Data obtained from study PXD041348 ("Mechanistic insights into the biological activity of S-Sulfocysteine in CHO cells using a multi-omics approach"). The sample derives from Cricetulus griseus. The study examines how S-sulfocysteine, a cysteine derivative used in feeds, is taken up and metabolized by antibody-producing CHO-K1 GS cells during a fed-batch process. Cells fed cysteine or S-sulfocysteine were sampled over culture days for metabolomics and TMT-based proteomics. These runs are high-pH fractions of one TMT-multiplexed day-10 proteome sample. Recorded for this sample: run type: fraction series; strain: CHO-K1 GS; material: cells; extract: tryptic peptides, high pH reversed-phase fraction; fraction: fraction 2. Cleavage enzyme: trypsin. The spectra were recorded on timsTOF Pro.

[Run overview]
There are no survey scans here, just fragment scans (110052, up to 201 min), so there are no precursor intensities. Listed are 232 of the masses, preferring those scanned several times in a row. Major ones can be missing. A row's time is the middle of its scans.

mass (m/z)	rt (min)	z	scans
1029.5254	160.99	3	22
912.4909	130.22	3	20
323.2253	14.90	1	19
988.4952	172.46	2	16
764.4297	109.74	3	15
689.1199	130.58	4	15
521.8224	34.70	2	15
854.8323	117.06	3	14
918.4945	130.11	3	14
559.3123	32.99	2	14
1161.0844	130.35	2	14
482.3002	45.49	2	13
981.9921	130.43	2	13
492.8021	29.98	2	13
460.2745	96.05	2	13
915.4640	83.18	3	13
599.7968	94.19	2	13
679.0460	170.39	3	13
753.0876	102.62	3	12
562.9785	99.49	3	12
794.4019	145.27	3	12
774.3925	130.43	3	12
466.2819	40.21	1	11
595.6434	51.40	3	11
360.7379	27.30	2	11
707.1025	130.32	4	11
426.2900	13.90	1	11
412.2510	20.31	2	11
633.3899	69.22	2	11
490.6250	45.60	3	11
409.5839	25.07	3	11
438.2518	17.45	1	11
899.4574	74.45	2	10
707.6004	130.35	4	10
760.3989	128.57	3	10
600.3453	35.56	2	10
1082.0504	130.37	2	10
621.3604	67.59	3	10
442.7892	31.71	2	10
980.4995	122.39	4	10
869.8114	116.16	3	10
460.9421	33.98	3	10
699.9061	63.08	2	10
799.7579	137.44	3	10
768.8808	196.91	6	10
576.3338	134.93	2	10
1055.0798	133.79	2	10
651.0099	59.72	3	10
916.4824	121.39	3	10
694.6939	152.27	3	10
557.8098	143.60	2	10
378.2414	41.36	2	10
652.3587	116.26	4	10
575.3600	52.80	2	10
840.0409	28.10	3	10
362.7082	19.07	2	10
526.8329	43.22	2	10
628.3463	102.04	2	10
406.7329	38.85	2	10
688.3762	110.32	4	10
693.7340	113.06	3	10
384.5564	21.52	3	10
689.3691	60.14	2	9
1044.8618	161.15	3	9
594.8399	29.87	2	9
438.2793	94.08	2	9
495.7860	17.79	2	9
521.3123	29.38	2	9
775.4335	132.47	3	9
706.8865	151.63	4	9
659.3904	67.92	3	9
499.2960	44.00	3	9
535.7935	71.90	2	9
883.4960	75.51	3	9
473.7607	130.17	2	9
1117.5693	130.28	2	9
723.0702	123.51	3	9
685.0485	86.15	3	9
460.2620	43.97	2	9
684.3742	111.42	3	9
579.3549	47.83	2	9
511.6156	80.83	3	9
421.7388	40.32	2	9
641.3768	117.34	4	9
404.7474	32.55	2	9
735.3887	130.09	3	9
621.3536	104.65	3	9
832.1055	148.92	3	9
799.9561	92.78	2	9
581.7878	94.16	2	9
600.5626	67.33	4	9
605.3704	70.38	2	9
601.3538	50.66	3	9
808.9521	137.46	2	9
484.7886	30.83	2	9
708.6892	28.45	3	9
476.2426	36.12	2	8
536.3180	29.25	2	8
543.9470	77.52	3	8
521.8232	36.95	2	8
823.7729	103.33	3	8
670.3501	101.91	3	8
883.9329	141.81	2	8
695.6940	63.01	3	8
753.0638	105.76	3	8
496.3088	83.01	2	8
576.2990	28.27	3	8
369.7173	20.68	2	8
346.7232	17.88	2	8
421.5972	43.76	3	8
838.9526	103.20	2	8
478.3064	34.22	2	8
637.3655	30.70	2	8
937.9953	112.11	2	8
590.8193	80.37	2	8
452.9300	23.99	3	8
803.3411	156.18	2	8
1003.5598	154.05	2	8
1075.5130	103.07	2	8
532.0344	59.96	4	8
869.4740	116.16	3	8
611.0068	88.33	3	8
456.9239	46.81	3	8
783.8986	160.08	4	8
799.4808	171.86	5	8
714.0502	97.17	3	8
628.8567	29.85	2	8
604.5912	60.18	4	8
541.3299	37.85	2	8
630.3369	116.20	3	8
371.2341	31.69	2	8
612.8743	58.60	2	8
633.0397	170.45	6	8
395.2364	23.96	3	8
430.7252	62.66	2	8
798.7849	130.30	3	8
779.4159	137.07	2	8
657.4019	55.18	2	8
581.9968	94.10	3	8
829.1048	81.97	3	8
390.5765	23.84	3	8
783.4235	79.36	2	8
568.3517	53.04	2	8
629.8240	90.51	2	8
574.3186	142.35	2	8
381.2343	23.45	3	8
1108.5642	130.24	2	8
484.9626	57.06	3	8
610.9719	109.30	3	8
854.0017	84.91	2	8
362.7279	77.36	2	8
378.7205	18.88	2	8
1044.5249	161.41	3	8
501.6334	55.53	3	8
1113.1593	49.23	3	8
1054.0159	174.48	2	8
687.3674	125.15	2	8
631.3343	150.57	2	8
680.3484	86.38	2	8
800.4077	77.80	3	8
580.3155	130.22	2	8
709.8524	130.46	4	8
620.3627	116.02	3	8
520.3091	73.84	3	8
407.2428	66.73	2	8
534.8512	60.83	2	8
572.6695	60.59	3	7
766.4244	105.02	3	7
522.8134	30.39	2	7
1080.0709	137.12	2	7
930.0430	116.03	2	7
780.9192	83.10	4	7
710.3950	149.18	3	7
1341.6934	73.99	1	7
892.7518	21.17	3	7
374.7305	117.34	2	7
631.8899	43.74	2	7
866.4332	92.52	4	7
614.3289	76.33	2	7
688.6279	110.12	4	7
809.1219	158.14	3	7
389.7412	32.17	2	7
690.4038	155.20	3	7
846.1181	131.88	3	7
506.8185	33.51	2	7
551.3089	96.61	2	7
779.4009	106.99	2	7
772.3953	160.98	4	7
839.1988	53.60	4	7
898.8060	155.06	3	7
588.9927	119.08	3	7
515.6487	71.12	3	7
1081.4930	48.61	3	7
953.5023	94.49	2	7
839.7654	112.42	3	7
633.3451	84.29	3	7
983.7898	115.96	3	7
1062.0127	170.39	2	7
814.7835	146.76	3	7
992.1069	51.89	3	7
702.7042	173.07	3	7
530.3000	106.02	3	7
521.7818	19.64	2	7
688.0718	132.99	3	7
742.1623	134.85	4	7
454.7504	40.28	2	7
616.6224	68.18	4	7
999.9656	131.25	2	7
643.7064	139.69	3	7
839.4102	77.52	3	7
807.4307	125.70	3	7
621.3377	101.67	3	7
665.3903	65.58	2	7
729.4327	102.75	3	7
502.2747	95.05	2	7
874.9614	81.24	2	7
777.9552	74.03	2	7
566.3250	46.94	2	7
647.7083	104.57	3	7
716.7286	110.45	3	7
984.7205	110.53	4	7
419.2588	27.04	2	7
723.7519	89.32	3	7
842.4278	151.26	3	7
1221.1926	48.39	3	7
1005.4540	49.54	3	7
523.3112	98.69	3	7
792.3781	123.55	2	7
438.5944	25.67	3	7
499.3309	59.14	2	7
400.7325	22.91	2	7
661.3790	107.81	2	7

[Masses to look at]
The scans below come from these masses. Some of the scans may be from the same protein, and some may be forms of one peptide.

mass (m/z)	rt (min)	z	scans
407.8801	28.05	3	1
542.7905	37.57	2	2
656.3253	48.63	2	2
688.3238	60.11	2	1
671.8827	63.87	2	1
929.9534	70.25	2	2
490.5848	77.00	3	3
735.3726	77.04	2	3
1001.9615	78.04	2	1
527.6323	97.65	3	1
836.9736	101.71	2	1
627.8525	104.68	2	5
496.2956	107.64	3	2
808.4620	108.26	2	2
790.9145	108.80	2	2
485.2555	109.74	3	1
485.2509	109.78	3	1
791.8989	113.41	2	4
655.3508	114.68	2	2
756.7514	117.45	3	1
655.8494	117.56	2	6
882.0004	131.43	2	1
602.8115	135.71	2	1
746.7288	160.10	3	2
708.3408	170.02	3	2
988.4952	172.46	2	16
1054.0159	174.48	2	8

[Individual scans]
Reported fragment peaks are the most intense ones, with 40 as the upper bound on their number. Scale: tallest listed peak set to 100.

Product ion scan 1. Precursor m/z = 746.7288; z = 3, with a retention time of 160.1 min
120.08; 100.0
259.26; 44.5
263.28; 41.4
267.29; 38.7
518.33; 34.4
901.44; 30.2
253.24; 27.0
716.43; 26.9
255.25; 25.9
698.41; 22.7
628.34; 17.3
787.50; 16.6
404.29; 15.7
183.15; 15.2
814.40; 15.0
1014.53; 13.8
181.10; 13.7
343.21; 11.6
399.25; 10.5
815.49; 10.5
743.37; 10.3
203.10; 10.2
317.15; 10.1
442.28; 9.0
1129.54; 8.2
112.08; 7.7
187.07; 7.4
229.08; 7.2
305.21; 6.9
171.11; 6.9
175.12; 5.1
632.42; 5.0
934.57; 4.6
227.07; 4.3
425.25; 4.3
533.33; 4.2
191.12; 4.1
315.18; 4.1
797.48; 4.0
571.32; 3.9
Shortlist:
- (tmtpro)-VNPTVFFDISADGEPLGR [confident]
Annotated peaks: 120.08 Imm-F; 171.11 int. LG; 175.12 y1; 305.21 tag ion; 404.29 b1; 425.25 y4-NH3; 442.28 y4; 518.33 b2; 571.32 y5; 628.34 y6; 698.41 b4-H2O; 716.43 b4; 743.37 y7; 787.50 a5; 797.48 b5-H2O; 814.40 y8; 815.49 b5; 901.44 y9; 1014.53 y10; 1129.54 y11

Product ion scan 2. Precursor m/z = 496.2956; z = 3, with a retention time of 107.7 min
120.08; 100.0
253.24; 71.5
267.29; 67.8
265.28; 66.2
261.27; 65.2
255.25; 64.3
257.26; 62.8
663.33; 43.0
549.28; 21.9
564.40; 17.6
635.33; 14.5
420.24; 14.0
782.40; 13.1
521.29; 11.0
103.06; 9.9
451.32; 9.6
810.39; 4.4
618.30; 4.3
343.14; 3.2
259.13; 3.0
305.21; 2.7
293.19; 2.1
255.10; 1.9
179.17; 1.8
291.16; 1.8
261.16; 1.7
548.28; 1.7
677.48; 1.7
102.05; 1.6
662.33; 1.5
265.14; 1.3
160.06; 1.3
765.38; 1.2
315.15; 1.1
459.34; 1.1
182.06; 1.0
Shortlist:
- (tmtpro)-DENFILK(tmtpro) [confident]
Annotated peaks: 120.08 Imm-F; 305.21 tag ion; 420.24 b1; 451.32 y1; 521.29 a2; 549.28 b2; 564.40 y2; 635.33 a3; 663.33 b3; 677.48 y3; 782.40 a4; 810.39 b4

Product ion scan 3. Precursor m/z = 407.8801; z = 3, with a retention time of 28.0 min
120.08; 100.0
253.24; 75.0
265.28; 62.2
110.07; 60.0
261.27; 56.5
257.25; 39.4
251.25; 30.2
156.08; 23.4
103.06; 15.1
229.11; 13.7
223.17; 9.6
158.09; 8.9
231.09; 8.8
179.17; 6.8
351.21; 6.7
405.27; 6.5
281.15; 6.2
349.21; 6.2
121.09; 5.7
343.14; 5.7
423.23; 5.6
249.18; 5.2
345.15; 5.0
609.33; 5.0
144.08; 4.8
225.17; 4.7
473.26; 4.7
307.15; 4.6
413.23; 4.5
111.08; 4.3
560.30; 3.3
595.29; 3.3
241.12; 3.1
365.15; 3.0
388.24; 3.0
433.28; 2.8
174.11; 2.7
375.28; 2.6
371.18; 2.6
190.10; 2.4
Shortlist:
- (tmtpro)-QGGDFTRH [doubtful]
Annotated peaks: 110.07 Imm-H; 120.08 Imm-F; 121.09 Imm-F isotope; 156.08 y1; 413.23 y3; 433.28 b1; 473.26 b2-NH3; 560.30 y4

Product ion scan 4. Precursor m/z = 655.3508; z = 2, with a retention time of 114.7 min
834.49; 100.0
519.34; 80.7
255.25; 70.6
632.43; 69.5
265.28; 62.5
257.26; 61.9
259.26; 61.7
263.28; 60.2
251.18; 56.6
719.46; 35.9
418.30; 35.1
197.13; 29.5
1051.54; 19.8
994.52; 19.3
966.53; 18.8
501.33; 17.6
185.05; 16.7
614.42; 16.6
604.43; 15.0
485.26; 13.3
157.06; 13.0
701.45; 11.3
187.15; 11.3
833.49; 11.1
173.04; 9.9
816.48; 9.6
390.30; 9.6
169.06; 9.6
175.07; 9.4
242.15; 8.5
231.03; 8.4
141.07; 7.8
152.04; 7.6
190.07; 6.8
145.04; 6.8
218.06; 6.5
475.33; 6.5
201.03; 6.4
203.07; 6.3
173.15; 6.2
Shortlist:
- (tmtpro)-ITISNC(cam)GQL [tentative]
Annotated peaks: 242.15 y2-H2O; 390.30 a1; 418.30 b1; 501.33 b2-H2O; 519.34 b2; 604.43 a3; 614.42 b3-H2O; 632.43 b3; 701.45 b4-H2O; 719.46 b4; 816.48 b5-NH3

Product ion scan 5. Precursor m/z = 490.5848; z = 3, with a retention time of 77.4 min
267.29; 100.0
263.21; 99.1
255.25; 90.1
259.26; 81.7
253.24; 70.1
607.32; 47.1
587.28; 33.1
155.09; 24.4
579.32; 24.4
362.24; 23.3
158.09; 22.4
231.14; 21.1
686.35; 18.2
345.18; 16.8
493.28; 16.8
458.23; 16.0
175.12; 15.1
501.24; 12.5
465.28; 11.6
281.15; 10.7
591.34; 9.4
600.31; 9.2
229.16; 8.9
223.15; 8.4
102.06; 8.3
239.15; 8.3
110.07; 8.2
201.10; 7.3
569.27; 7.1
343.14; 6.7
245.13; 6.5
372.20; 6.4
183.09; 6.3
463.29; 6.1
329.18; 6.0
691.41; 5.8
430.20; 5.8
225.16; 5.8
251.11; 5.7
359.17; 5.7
Shortlist:
- (tmtpro)-GMNIVEAM(ox)ER [doubtful]
Annotated peaks: 102.06 Imm-E; 158.09 y1-NH3; 175.12 y1; 362.24 b1; 458.23 y4-CH4SO; 465.28 a2; 493.28 b2; 579.32 a3; 587.28 y5-CH4SO; 607.32 b3; 686.35 y6-CH4SO

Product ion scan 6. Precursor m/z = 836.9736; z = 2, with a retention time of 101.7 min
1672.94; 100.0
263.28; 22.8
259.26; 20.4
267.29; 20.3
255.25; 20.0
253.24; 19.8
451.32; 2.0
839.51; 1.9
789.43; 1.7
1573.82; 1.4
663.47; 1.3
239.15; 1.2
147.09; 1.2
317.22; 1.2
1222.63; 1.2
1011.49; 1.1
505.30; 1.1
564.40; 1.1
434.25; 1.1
Shortlist:
- (tmtpro)-EAFAGDDVIK(tmtpro) [fairly confident]
Annotated peaks: 434.25 b1; 451.32 y1; 505.30 b2; 564.40 y2; 663.47 y3; 1222.63 b9; 1672.94 precursor

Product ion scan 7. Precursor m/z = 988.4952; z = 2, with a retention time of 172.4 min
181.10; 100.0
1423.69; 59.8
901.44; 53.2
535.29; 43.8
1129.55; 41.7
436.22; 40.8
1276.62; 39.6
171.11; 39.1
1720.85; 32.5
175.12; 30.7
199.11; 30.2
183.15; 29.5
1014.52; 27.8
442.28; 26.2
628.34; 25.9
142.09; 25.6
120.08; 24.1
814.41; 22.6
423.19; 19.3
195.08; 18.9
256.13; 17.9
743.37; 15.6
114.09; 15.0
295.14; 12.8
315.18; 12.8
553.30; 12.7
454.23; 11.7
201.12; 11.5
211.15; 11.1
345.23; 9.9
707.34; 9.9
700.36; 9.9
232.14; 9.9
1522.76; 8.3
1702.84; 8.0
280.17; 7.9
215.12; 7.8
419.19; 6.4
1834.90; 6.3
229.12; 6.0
Relative to scan 1, this peptide measures about 262.19 Da lighter. Recurring here: scan 1's y1, y4, y6, y7, y8, y9, y10 and y11. Shifted by that mass: scan 1's b2 to 256.13, b4 to 454.23, b5 to 553.30.
Shortlist:
- (ac)-VNPTVFFDISADGEPLGR [confident]
Annotated peaks: 114.09 a1; 120.08 Imm-F; 142.09 b1; 171.11 int. LG; 175.12 y1; 181.10 int. PT-H2O; 183.15 int. PL-CO; 199.11 int. PT; 201.12 int. TV; 211.15 int. PL; 215.12 y2-NH3; 229.12 int. DI; 232.14 y2; 256.13 b2; 345.23 y3; 436.22 b4-H2O; 442.28 y4; 454.23 b4; 535.29 b5-H2O; 553.30 b5; 628.34 y6; 700.36 b6; 707.34 int. PTVFFD; 743.37 y7; 814.41 y8; 901.44 y9; 1014.52 y10; 1129.55 y11; 1276.62 y12; 1423.69 y13; 1522.76 y14; 1702.84 y16-H2O; 1720.85 y16; 1834.90 y17

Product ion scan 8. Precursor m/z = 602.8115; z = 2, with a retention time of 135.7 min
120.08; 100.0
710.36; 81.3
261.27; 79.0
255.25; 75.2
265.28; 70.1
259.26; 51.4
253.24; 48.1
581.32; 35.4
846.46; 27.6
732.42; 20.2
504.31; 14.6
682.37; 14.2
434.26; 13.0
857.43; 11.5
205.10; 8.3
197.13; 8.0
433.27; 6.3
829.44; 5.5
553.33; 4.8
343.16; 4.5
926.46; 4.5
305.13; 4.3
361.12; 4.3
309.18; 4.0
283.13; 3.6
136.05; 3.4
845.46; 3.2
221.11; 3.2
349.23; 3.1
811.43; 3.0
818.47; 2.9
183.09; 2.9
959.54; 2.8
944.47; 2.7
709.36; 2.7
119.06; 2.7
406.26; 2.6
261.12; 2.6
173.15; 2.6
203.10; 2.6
Shortlist: no confident match

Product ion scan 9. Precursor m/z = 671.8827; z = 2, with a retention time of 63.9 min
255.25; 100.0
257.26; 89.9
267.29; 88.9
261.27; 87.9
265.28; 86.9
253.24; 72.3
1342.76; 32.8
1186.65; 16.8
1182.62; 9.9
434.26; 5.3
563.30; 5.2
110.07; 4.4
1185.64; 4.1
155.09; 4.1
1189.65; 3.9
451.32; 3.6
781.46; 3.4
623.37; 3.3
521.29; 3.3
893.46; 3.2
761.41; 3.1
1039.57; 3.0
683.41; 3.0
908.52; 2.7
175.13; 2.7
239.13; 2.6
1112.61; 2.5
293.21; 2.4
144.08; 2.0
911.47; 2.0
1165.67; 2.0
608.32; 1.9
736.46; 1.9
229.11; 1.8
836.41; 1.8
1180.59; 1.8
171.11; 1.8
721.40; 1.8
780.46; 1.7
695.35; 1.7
Shortlist: no peptide assigned

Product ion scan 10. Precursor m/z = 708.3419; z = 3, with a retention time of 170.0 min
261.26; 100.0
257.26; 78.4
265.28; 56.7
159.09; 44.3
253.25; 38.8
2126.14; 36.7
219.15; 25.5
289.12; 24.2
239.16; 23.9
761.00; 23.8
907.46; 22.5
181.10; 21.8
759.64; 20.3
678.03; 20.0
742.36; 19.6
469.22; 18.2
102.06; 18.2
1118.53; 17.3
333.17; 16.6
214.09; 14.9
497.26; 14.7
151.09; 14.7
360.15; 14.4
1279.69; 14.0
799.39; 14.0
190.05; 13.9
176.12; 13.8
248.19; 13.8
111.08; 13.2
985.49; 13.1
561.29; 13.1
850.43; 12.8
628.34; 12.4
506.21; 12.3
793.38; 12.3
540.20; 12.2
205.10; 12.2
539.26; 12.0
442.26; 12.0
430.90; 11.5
Shortlist:
- (ac)-M(ox)VNPTVFFDISADGEPLGR [tentative]
Annotated peaks: 102.06 Imm-E; 190.05 b1; 289.12 b2; 628.34 y6

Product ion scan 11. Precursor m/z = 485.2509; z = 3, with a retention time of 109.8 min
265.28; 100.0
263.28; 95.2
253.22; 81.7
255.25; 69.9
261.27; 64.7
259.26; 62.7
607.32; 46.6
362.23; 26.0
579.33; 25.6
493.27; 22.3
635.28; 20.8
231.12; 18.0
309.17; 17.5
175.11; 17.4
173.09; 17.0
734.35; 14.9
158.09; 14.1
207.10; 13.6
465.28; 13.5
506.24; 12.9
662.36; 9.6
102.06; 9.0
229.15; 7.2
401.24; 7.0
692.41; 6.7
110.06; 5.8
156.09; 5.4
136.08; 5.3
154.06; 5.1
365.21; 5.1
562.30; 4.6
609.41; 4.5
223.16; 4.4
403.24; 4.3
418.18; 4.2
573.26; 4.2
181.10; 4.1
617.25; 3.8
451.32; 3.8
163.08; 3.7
Shortlist:
- (tmtpro)-GMNIVEAMER [confident]
Annotated peaks: 158.09 y1-NH3; 362.23 b1; 418.18 y3-NH3; 465.28 a2; 493.27 b2; 506.24 y4; 579.33 a3; 607.32 b3; 635.28 y5; 734.35 y6

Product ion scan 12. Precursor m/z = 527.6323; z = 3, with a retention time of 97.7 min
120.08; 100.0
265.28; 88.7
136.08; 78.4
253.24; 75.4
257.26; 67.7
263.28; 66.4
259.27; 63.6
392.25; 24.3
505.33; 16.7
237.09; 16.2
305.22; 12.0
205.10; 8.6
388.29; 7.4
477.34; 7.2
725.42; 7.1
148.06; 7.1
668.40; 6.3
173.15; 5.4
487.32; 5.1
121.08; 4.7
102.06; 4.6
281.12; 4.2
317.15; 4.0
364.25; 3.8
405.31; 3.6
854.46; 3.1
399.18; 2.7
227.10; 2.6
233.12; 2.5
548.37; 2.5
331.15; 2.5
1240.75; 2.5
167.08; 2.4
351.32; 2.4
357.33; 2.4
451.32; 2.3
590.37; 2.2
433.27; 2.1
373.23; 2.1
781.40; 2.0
Shortlist:
- (tmtpro)-SIYGEK(tmtpro)FE [fairly confident]
Annotated peaks: 102.06 Imm-E; 120.08 Imm-F; 121.08 Imm-F isotope; 136.08 Imm-Y; 148.06 y1; 305.22 tag ion; 364.25 a1; 392.25 b1; 477.34 a2; 487.32 b2-H2O; 505.33 b2; 668.40 b3; 725.42 b4; 854.46 b5

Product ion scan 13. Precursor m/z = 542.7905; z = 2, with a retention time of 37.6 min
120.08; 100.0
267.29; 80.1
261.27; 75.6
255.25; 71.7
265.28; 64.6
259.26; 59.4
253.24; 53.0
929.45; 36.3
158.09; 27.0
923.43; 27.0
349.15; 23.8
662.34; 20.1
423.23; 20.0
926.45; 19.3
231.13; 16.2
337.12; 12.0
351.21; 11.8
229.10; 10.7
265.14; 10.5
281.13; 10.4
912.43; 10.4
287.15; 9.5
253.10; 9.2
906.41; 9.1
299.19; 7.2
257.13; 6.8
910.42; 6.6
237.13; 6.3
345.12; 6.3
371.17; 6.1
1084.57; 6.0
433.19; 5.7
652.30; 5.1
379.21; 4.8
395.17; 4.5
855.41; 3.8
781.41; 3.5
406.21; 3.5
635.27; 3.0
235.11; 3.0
Shortlist:
- (tmtpro)-QGGDFTR [fairly confident]
Annotated peaks: 120.08 Imm-F; 158.09 y1-NH3; 406.21 y3-NH3; 423.23 y3; 635.27 y6-NH3; 652.30 y6; 662.34 b4; 1084.57 precursor

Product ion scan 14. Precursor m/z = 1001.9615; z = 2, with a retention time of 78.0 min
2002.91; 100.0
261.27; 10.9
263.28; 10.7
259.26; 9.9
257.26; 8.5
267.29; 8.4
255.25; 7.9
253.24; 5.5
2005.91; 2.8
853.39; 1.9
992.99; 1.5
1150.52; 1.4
Shortlist:
- (tmtpro)-C(cam)LC(cam)DPGYTGPAC(cam)ATR [tentative]
Annotated peaks: 853.39 b4; 1150.52 y11; 2002.91 precursor

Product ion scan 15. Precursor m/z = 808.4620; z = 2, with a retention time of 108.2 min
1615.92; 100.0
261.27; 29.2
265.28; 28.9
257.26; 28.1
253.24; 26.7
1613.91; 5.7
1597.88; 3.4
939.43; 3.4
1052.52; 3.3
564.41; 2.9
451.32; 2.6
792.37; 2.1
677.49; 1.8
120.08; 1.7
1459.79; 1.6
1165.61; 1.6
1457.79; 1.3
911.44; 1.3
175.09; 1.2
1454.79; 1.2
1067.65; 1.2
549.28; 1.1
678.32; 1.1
Against scan 2, the neutral mass is about 129.04 Da heavier. Recurring here: scan 2's y1, y2 and y3. Moved by the same mass: that scan's b1 to 549.28 (b2 here), b2 to 678.32 (b3 here), b3 to 792.37 (b4 here), b4 to 939.43 (b5 here).
Shortlist:
- (tmtpro)-EDENFILK(tmtpro) [fairly confident]
Annotated peaks: 120.08 Imm-F; 451.32 y1; 549.28 b2; 564.41 y2; 677.49 y3; 678.32 b3; 792.37 b4; 911.44 a5; 939.43 b5; 1052.52 b6; 1067.65 y6; 1165.61 b7; 1615.92 precursor

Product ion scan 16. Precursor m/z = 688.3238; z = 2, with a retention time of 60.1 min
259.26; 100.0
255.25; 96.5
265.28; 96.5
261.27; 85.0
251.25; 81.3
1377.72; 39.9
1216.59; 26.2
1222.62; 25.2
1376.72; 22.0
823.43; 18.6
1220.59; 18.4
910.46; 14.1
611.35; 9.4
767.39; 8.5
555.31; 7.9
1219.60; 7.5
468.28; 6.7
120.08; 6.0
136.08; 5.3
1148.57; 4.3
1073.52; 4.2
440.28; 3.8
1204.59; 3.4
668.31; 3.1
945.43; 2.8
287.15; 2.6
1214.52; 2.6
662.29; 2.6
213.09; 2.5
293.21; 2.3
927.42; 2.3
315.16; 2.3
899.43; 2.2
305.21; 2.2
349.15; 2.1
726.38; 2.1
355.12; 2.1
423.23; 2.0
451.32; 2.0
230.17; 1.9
Shortlist:
- (tmtpro)-MC(cam)QGGDFTR [tentative]
Annotated peaks: 120.08 Imm-F; 305.21 tag ion; 423.23 y3

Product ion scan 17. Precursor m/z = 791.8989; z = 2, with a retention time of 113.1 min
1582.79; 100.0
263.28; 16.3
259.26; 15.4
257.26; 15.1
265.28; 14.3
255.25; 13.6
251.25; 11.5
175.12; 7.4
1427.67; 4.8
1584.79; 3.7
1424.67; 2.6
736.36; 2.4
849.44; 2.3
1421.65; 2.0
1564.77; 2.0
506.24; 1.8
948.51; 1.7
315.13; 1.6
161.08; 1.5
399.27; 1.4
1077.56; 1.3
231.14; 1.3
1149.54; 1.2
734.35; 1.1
Against scan 11, the neutral mass is about 129.05 Da heavier. Recurring here: scan 11's y4 and y6. Shifted by that mass: scan 11's b3 to 736.36 (b4 here).
Shortlist:
- (tmtpro)-EGMNIVEAMER [fairly confident]
Annotated peaks: 175.12 y1; 506.24 y4; 734.35 y6; 736.36 b4; 849.44 b5; 948.51 b6; 1077.56 b7; 1149.54 y10; 1582.79 precursor

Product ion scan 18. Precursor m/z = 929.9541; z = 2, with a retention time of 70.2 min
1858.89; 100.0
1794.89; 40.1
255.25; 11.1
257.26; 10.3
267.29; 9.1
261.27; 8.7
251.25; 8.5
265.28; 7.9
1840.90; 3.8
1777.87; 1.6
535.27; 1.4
Shortlist:
- (tmtpro)-TSSPNSM(ox)AIDIC(cam)SR [tentative]
Annotated peaks: 535.27 y4; 1858.89 precursor

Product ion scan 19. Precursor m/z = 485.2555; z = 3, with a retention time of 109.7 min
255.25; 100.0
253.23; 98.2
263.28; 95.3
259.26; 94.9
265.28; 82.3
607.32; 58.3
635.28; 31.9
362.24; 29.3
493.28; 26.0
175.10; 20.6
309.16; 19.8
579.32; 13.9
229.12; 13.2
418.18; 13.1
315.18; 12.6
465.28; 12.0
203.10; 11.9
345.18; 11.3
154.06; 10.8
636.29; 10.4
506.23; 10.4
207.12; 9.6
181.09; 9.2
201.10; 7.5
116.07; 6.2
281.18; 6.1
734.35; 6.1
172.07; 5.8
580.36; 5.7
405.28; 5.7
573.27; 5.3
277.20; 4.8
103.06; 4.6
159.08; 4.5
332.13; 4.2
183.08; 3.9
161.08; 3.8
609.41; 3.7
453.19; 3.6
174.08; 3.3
Same precursor as scan 11 and at about the same time. Shared peaks include scan 11's b1, b2, b3, y4, y5 and y6.
Shortlist:
- (tmtpro)-GMNIVEAMER [confident]
Annotated peaks: 332.13 int. EAM; 362.24 b1; 418.18 y3-NH3; 465.28 a2; 493.28 b2; 506.23 y4; 579.32 a3; 607.32 b3; 635.28 y5; 734.35 y6

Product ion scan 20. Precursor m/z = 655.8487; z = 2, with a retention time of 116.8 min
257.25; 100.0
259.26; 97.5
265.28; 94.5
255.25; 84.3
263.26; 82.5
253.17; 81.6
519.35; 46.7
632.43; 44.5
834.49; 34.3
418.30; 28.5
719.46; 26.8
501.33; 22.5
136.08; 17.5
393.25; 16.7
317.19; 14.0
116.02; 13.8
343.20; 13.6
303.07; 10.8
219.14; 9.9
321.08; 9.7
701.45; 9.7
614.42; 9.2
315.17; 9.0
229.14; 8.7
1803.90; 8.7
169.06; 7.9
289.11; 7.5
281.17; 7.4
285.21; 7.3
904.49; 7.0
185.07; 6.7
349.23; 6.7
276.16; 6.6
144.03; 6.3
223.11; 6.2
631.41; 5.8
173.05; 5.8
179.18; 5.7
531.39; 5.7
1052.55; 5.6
Shortlist:
- (tmtpro)-ITISDC(cam)GQL [confident]
Annotated peaks: 317.19 y3; 418.30 b1; 501.33 b2-H2O; 519.35 b2; 614.42 b3-H2O; 632.43 b3; 701.45 b4-H2O; 719.46 b4; 834.49 b5

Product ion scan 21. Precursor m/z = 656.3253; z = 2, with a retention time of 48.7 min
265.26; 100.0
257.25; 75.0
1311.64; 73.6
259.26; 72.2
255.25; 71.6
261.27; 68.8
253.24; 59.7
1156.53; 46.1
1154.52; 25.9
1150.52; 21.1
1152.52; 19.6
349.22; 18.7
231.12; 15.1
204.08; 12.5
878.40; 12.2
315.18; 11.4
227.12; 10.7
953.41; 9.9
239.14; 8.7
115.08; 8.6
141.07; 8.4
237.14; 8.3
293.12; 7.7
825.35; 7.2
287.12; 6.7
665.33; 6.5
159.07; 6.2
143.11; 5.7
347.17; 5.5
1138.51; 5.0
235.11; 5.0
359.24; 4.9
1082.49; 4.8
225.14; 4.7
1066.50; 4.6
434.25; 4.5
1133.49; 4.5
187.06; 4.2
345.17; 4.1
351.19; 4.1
Shortlist:
- (tmtpro)-EC(cam)AC(cam)AGLAR [fairly confident]
Annotated peaks: 359.24 y3; 434.25 b1; 665.33 b3; 825.35 b4; 878.40 y8; 953.41 b6; 1066.50 b7; 1311.64 precursor

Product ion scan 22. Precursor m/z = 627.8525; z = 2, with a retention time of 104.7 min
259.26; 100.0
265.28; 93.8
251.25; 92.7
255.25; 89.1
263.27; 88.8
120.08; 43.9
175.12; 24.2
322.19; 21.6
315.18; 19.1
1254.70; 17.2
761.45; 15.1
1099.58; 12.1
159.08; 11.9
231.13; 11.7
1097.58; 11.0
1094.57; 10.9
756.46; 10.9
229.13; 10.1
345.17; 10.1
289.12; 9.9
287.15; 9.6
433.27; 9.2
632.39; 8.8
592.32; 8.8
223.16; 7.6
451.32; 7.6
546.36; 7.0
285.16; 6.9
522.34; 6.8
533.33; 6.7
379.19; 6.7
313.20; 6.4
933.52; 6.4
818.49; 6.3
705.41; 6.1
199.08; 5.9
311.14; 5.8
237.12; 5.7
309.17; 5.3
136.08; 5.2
Shortlist: none found

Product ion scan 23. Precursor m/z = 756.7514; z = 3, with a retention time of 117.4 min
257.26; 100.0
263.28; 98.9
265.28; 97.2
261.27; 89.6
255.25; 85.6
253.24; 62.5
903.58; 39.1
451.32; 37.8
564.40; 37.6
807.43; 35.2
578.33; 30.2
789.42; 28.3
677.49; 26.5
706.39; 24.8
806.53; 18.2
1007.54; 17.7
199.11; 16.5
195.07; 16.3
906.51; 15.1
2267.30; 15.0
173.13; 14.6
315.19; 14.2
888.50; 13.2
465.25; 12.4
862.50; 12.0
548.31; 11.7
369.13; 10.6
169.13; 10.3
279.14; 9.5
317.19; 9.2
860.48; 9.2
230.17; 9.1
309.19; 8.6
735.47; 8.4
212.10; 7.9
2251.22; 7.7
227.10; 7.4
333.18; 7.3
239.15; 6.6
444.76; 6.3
Shortlist:
- (tmtpro)-C(cam)LQTVTEDNPELLK(tmtpro) [confident]
Annotated peaks: 451.32 y1; 465.25 b1; 564.40 y2; 578.33 b2; 677.49 y3; 706.39 b3; 789.42 b4-H2O; 806.53 y4; 807.43 b4; 888.50 b5-H2O; 903.58 y5; 906.51 b5; 1007.54 b6

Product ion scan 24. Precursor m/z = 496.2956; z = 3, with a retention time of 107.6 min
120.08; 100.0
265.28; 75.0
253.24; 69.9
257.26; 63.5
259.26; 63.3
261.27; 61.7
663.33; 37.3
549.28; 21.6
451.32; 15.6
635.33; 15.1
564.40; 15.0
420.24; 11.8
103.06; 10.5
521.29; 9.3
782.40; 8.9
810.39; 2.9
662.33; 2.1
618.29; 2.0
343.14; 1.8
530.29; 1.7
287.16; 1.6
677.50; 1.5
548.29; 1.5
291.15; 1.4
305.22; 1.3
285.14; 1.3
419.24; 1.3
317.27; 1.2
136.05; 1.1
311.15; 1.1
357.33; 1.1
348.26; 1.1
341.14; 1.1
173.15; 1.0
Same precursor as scan 2 and at about the same time. Recurring here: that scan's b1, b2, b3, b4, y1 and y2.
Shortlist:
- (tmtpro)-DENFILK(tmtpro) [confident]
Annotated peaks: 120.08 Imm-F; 420.24 b1; 451.32 y1; 521.29 a2; 549.28 b2; 564.40 y2; 635.33 a3; 663.33 b3; 677.50 y3; 782.40 a4; 810.39 b4

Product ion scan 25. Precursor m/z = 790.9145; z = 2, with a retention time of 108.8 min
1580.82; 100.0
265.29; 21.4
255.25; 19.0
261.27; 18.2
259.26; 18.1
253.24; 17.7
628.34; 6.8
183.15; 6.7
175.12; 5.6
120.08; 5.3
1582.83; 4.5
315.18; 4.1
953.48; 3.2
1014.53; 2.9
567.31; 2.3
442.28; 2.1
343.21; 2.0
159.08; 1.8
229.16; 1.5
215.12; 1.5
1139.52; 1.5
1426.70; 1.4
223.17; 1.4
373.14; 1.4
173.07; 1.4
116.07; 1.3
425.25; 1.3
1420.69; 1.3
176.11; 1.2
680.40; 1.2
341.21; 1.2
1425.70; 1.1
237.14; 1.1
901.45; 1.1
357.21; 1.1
Compared with scan 1, this peptide measures about 657.35 Da lighter. The peaks in common include that scan's y1, y4, y6, y9 and y10.
Shortlist:
- (tmtpro)-FDISADGEPLGR [fairly confident]
Annotated peaks: 120.08 Imm-F; 175.12 y1; 215.12 y2-NH3; 425.25 y4-NH3; 442.28 y4; 567.31 b2; 628.34 y6; 680.40 b3; 901.45 y9; 953.48 b6; 1014.53 y10; 1580.82 precursor

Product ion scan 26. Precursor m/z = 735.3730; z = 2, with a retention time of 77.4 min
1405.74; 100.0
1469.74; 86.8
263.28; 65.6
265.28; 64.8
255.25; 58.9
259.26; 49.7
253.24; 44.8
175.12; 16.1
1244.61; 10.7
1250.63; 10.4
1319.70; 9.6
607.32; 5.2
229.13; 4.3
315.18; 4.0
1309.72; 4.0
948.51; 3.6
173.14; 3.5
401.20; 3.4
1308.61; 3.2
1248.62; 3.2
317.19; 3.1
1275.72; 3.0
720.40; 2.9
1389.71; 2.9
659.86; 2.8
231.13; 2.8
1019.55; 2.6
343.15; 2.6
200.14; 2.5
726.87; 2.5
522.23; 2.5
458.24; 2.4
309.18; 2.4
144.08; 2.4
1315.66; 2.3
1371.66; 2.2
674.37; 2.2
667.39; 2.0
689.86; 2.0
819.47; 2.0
Shortlist:
- (tmtpro)-GMNIVEAM(ox)ER [fairly confident]
Annotated peaks: 175.12 y1; 458.24 y4-CH4SO; 522.23 y4; 607.32 b3; 720.40 b4; 819.47 b5; 948.51 b6; 1019.55 b7; 1469.74 precursor

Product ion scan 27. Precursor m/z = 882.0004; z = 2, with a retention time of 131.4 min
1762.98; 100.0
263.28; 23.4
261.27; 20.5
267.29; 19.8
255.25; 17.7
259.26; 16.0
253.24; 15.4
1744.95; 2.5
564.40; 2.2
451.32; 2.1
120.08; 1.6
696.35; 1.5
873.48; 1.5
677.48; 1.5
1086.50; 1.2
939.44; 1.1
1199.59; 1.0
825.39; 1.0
Compared with scan 15, the neutral mass is about 147.08 Da heavier. Recurring here: that scan's y1, y2 and y3. Moved by the same mass: scan 15's b2 to 696.35 (b3 here), b3 to 825.39 (b4 here), b4 to 939.44 (b5 here), b5 to 1086.50 (b6 here), b6 to 1199.59 (b7 here).
Shortlist:
- (tmtpro)-FEDENFILK(tmtpro) [fairly confident]
Annotated peaks: 120.08 Imm-F; 451.32 y1; 564.40 y2; 677.48 y3; 696.35 b3; 825.39 b4; 873.48 precursor-NH3(2+); 939.44 b5; 1086.50 b6; 1199.59 b7; 1762.98 precursor

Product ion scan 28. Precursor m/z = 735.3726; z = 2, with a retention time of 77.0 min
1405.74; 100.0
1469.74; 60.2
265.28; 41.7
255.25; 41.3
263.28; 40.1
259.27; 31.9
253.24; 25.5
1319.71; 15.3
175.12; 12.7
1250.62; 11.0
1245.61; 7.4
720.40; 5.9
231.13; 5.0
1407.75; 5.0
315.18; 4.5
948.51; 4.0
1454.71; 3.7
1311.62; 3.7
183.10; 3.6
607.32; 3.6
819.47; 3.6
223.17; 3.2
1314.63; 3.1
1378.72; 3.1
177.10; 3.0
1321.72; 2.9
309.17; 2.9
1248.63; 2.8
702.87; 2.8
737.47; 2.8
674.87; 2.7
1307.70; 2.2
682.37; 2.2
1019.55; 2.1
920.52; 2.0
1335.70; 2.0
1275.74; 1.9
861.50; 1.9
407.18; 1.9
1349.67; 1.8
Same precursor as scan 26 and at about the same time. The peaks in common include that scan's b3, b4, b5, b6, b7 and y1.
Shortlist:
- (tmtpro)-GMNIVEAM(ox)ER [fairly confident]
Annotated peaks: 175.12 y1; 607.32 b3; 720.40 b4; 819.47 b5; 920.52 a6; 948.51 b6; 1019.55 b7; 1469.74 precursor

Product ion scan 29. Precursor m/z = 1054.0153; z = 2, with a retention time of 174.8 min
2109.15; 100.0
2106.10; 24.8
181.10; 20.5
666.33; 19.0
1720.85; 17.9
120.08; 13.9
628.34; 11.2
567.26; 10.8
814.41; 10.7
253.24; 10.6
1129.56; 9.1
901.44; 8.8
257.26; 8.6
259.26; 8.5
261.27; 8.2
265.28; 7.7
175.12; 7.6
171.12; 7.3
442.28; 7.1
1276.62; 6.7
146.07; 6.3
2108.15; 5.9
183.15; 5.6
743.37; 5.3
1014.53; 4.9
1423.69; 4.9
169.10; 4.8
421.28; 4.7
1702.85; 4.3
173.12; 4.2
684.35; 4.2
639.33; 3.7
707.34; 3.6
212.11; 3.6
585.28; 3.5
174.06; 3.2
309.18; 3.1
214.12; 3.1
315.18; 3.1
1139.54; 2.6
Relative to scan 7, the neutral mass is about 131.04 Da heavier. Recurring here: scan 7's y7, y8, y9, y10, y11, y12, y13 and y16. Shifted by that mass: that scan's b4 to 585.28 (b5 here).
Shortlist:
- (ac)-MVNPTVFFDISADGEPLGR [confident]
Annotated peaks: 120.08 Imm-F; 174.06 b1; 175.12 y1; 442.28 y4; 567.26 b5-H2O; 585.28 b5; 628.34 y6; 666.33 b6-H2O; 707.34 int. PTVFFD; 743.37 y7; 814.41 y8; 901.44 y9; 1014.53 y10; 1129.56 y11; 1276.62 y12; 1423.69 y13; 1702.85 y16-H2O; 1720.85 y16

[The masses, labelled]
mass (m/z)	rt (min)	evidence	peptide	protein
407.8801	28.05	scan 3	(tmtpro)-QGGDFTRH (only a guess)	PPIA, if the peptide is right
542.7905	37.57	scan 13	(tmtpro)-QGGDFTR	PPIA
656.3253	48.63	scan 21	(tmtpro)-EC(cam)AC(cam)AGLAR	Heatr3
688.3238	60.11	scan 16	(tmtpro)-MC(cam)QGGDFTR (uncertain)	PPIA, if the peptide is right
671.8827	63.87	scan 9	not assigned	-
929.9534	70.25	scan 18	(tmtpro)-TSSPNSM(ox)AIDIC(cam)SR (uncertain)	Heatr3, if the peptide is right
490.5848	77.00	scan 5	(tmtpro)-GMNIVEAM(ox)ER (only a guess)	PPIA, if the peptide is right
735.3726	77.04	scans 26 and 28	(tmtpro)-GMNIVEAM(ox)ER	PPIA
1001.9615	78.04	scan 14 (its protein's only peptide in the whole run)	(tmtpro)-C(cam)LC(cam)DPGYTGPAC(cam)ATR (uncertain)	Tenascin-X isoform X3 (A0A9J7HBR3), if the peptide is right (rests on one peptide)
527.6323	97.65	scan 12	(tmtpro)-SIYGEK(tmtpro)FE	PPIA
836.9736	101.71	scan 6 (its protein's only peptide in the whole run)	(tmtpro)-EAFAGDDVIK(tmtpro)	U3 small nucleolar RNA-associated protein 14-like A (G3H3X5) (rests on one peptide)
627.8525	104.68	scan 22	not assigned	-
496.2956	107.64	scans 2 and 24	(tmtpro)-DENFILK(tmtpro)	PPIA
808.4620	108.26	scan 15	(tmtpro)-EDENFILK(tmtpro)	PPIA
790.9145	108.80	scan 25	(tmtpro)-FDISADGEPLGR	PPIA
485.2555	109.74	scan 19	(tmtpro)-GMNIVEAMER	PPIA
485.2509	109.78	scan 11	(tmtpro)-GMNIVEAMER	PPIA
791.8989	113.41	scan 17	(tmtpro)-EGMNIVEAMER	PPIA
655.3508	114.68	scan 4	(tmtpro)-ITISNC(cam)GQL (only a guess)	a variant or close relative of PPIA, if the peptide is right
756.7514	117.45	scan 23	(tmtpro)-C(cam)LQTVTEDNPELLK(tmtpro)	Heatr3
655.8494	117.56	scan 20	(tmtpro)-ITISDC(cam)GQL	PPIA
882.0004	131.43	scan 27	(tmtpro)-FEDENFILK(tmtpro)	PPIA
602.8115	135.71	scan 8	not assigned	-
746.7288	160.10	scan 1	(tmtpro)-VNPTVFFDISADGEPLGR	PPIA
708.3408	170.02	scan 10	(ac)-M(ox)VNPTVFFDISADGEPLGR (uncertain)	PPIA, if the peptide is right
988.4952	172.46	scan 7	(ac)-VNPTVFFDISADGEPLGR	PPIA
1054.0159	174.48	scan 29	(ac)-MVNPTVFFDISADGEPLGR	PPIA

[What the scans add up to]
- Scans 1, 2, 7, 11, 12, 13, 15, 17, 19, 20, 24, 25, 26, 27, 28 and 29: 11 peptides of Peptidyl-prolyl cis-trans isomerase A (PPIA, P14851). These scans cover residues 1-19, 63-69, 77-91, 134-144 and 156-164 of its 164 residues. Scans 3, 4, 5, 10 and 16 may belong here too.
- Scans 21 and 23: 2 peptides of HEAT repeat-containing protein 3 (Heatr3, A0A8C2N3W2). These scans cover residues 56-64 and 210-223 of its 680 residues. Scan 18 may belong here too.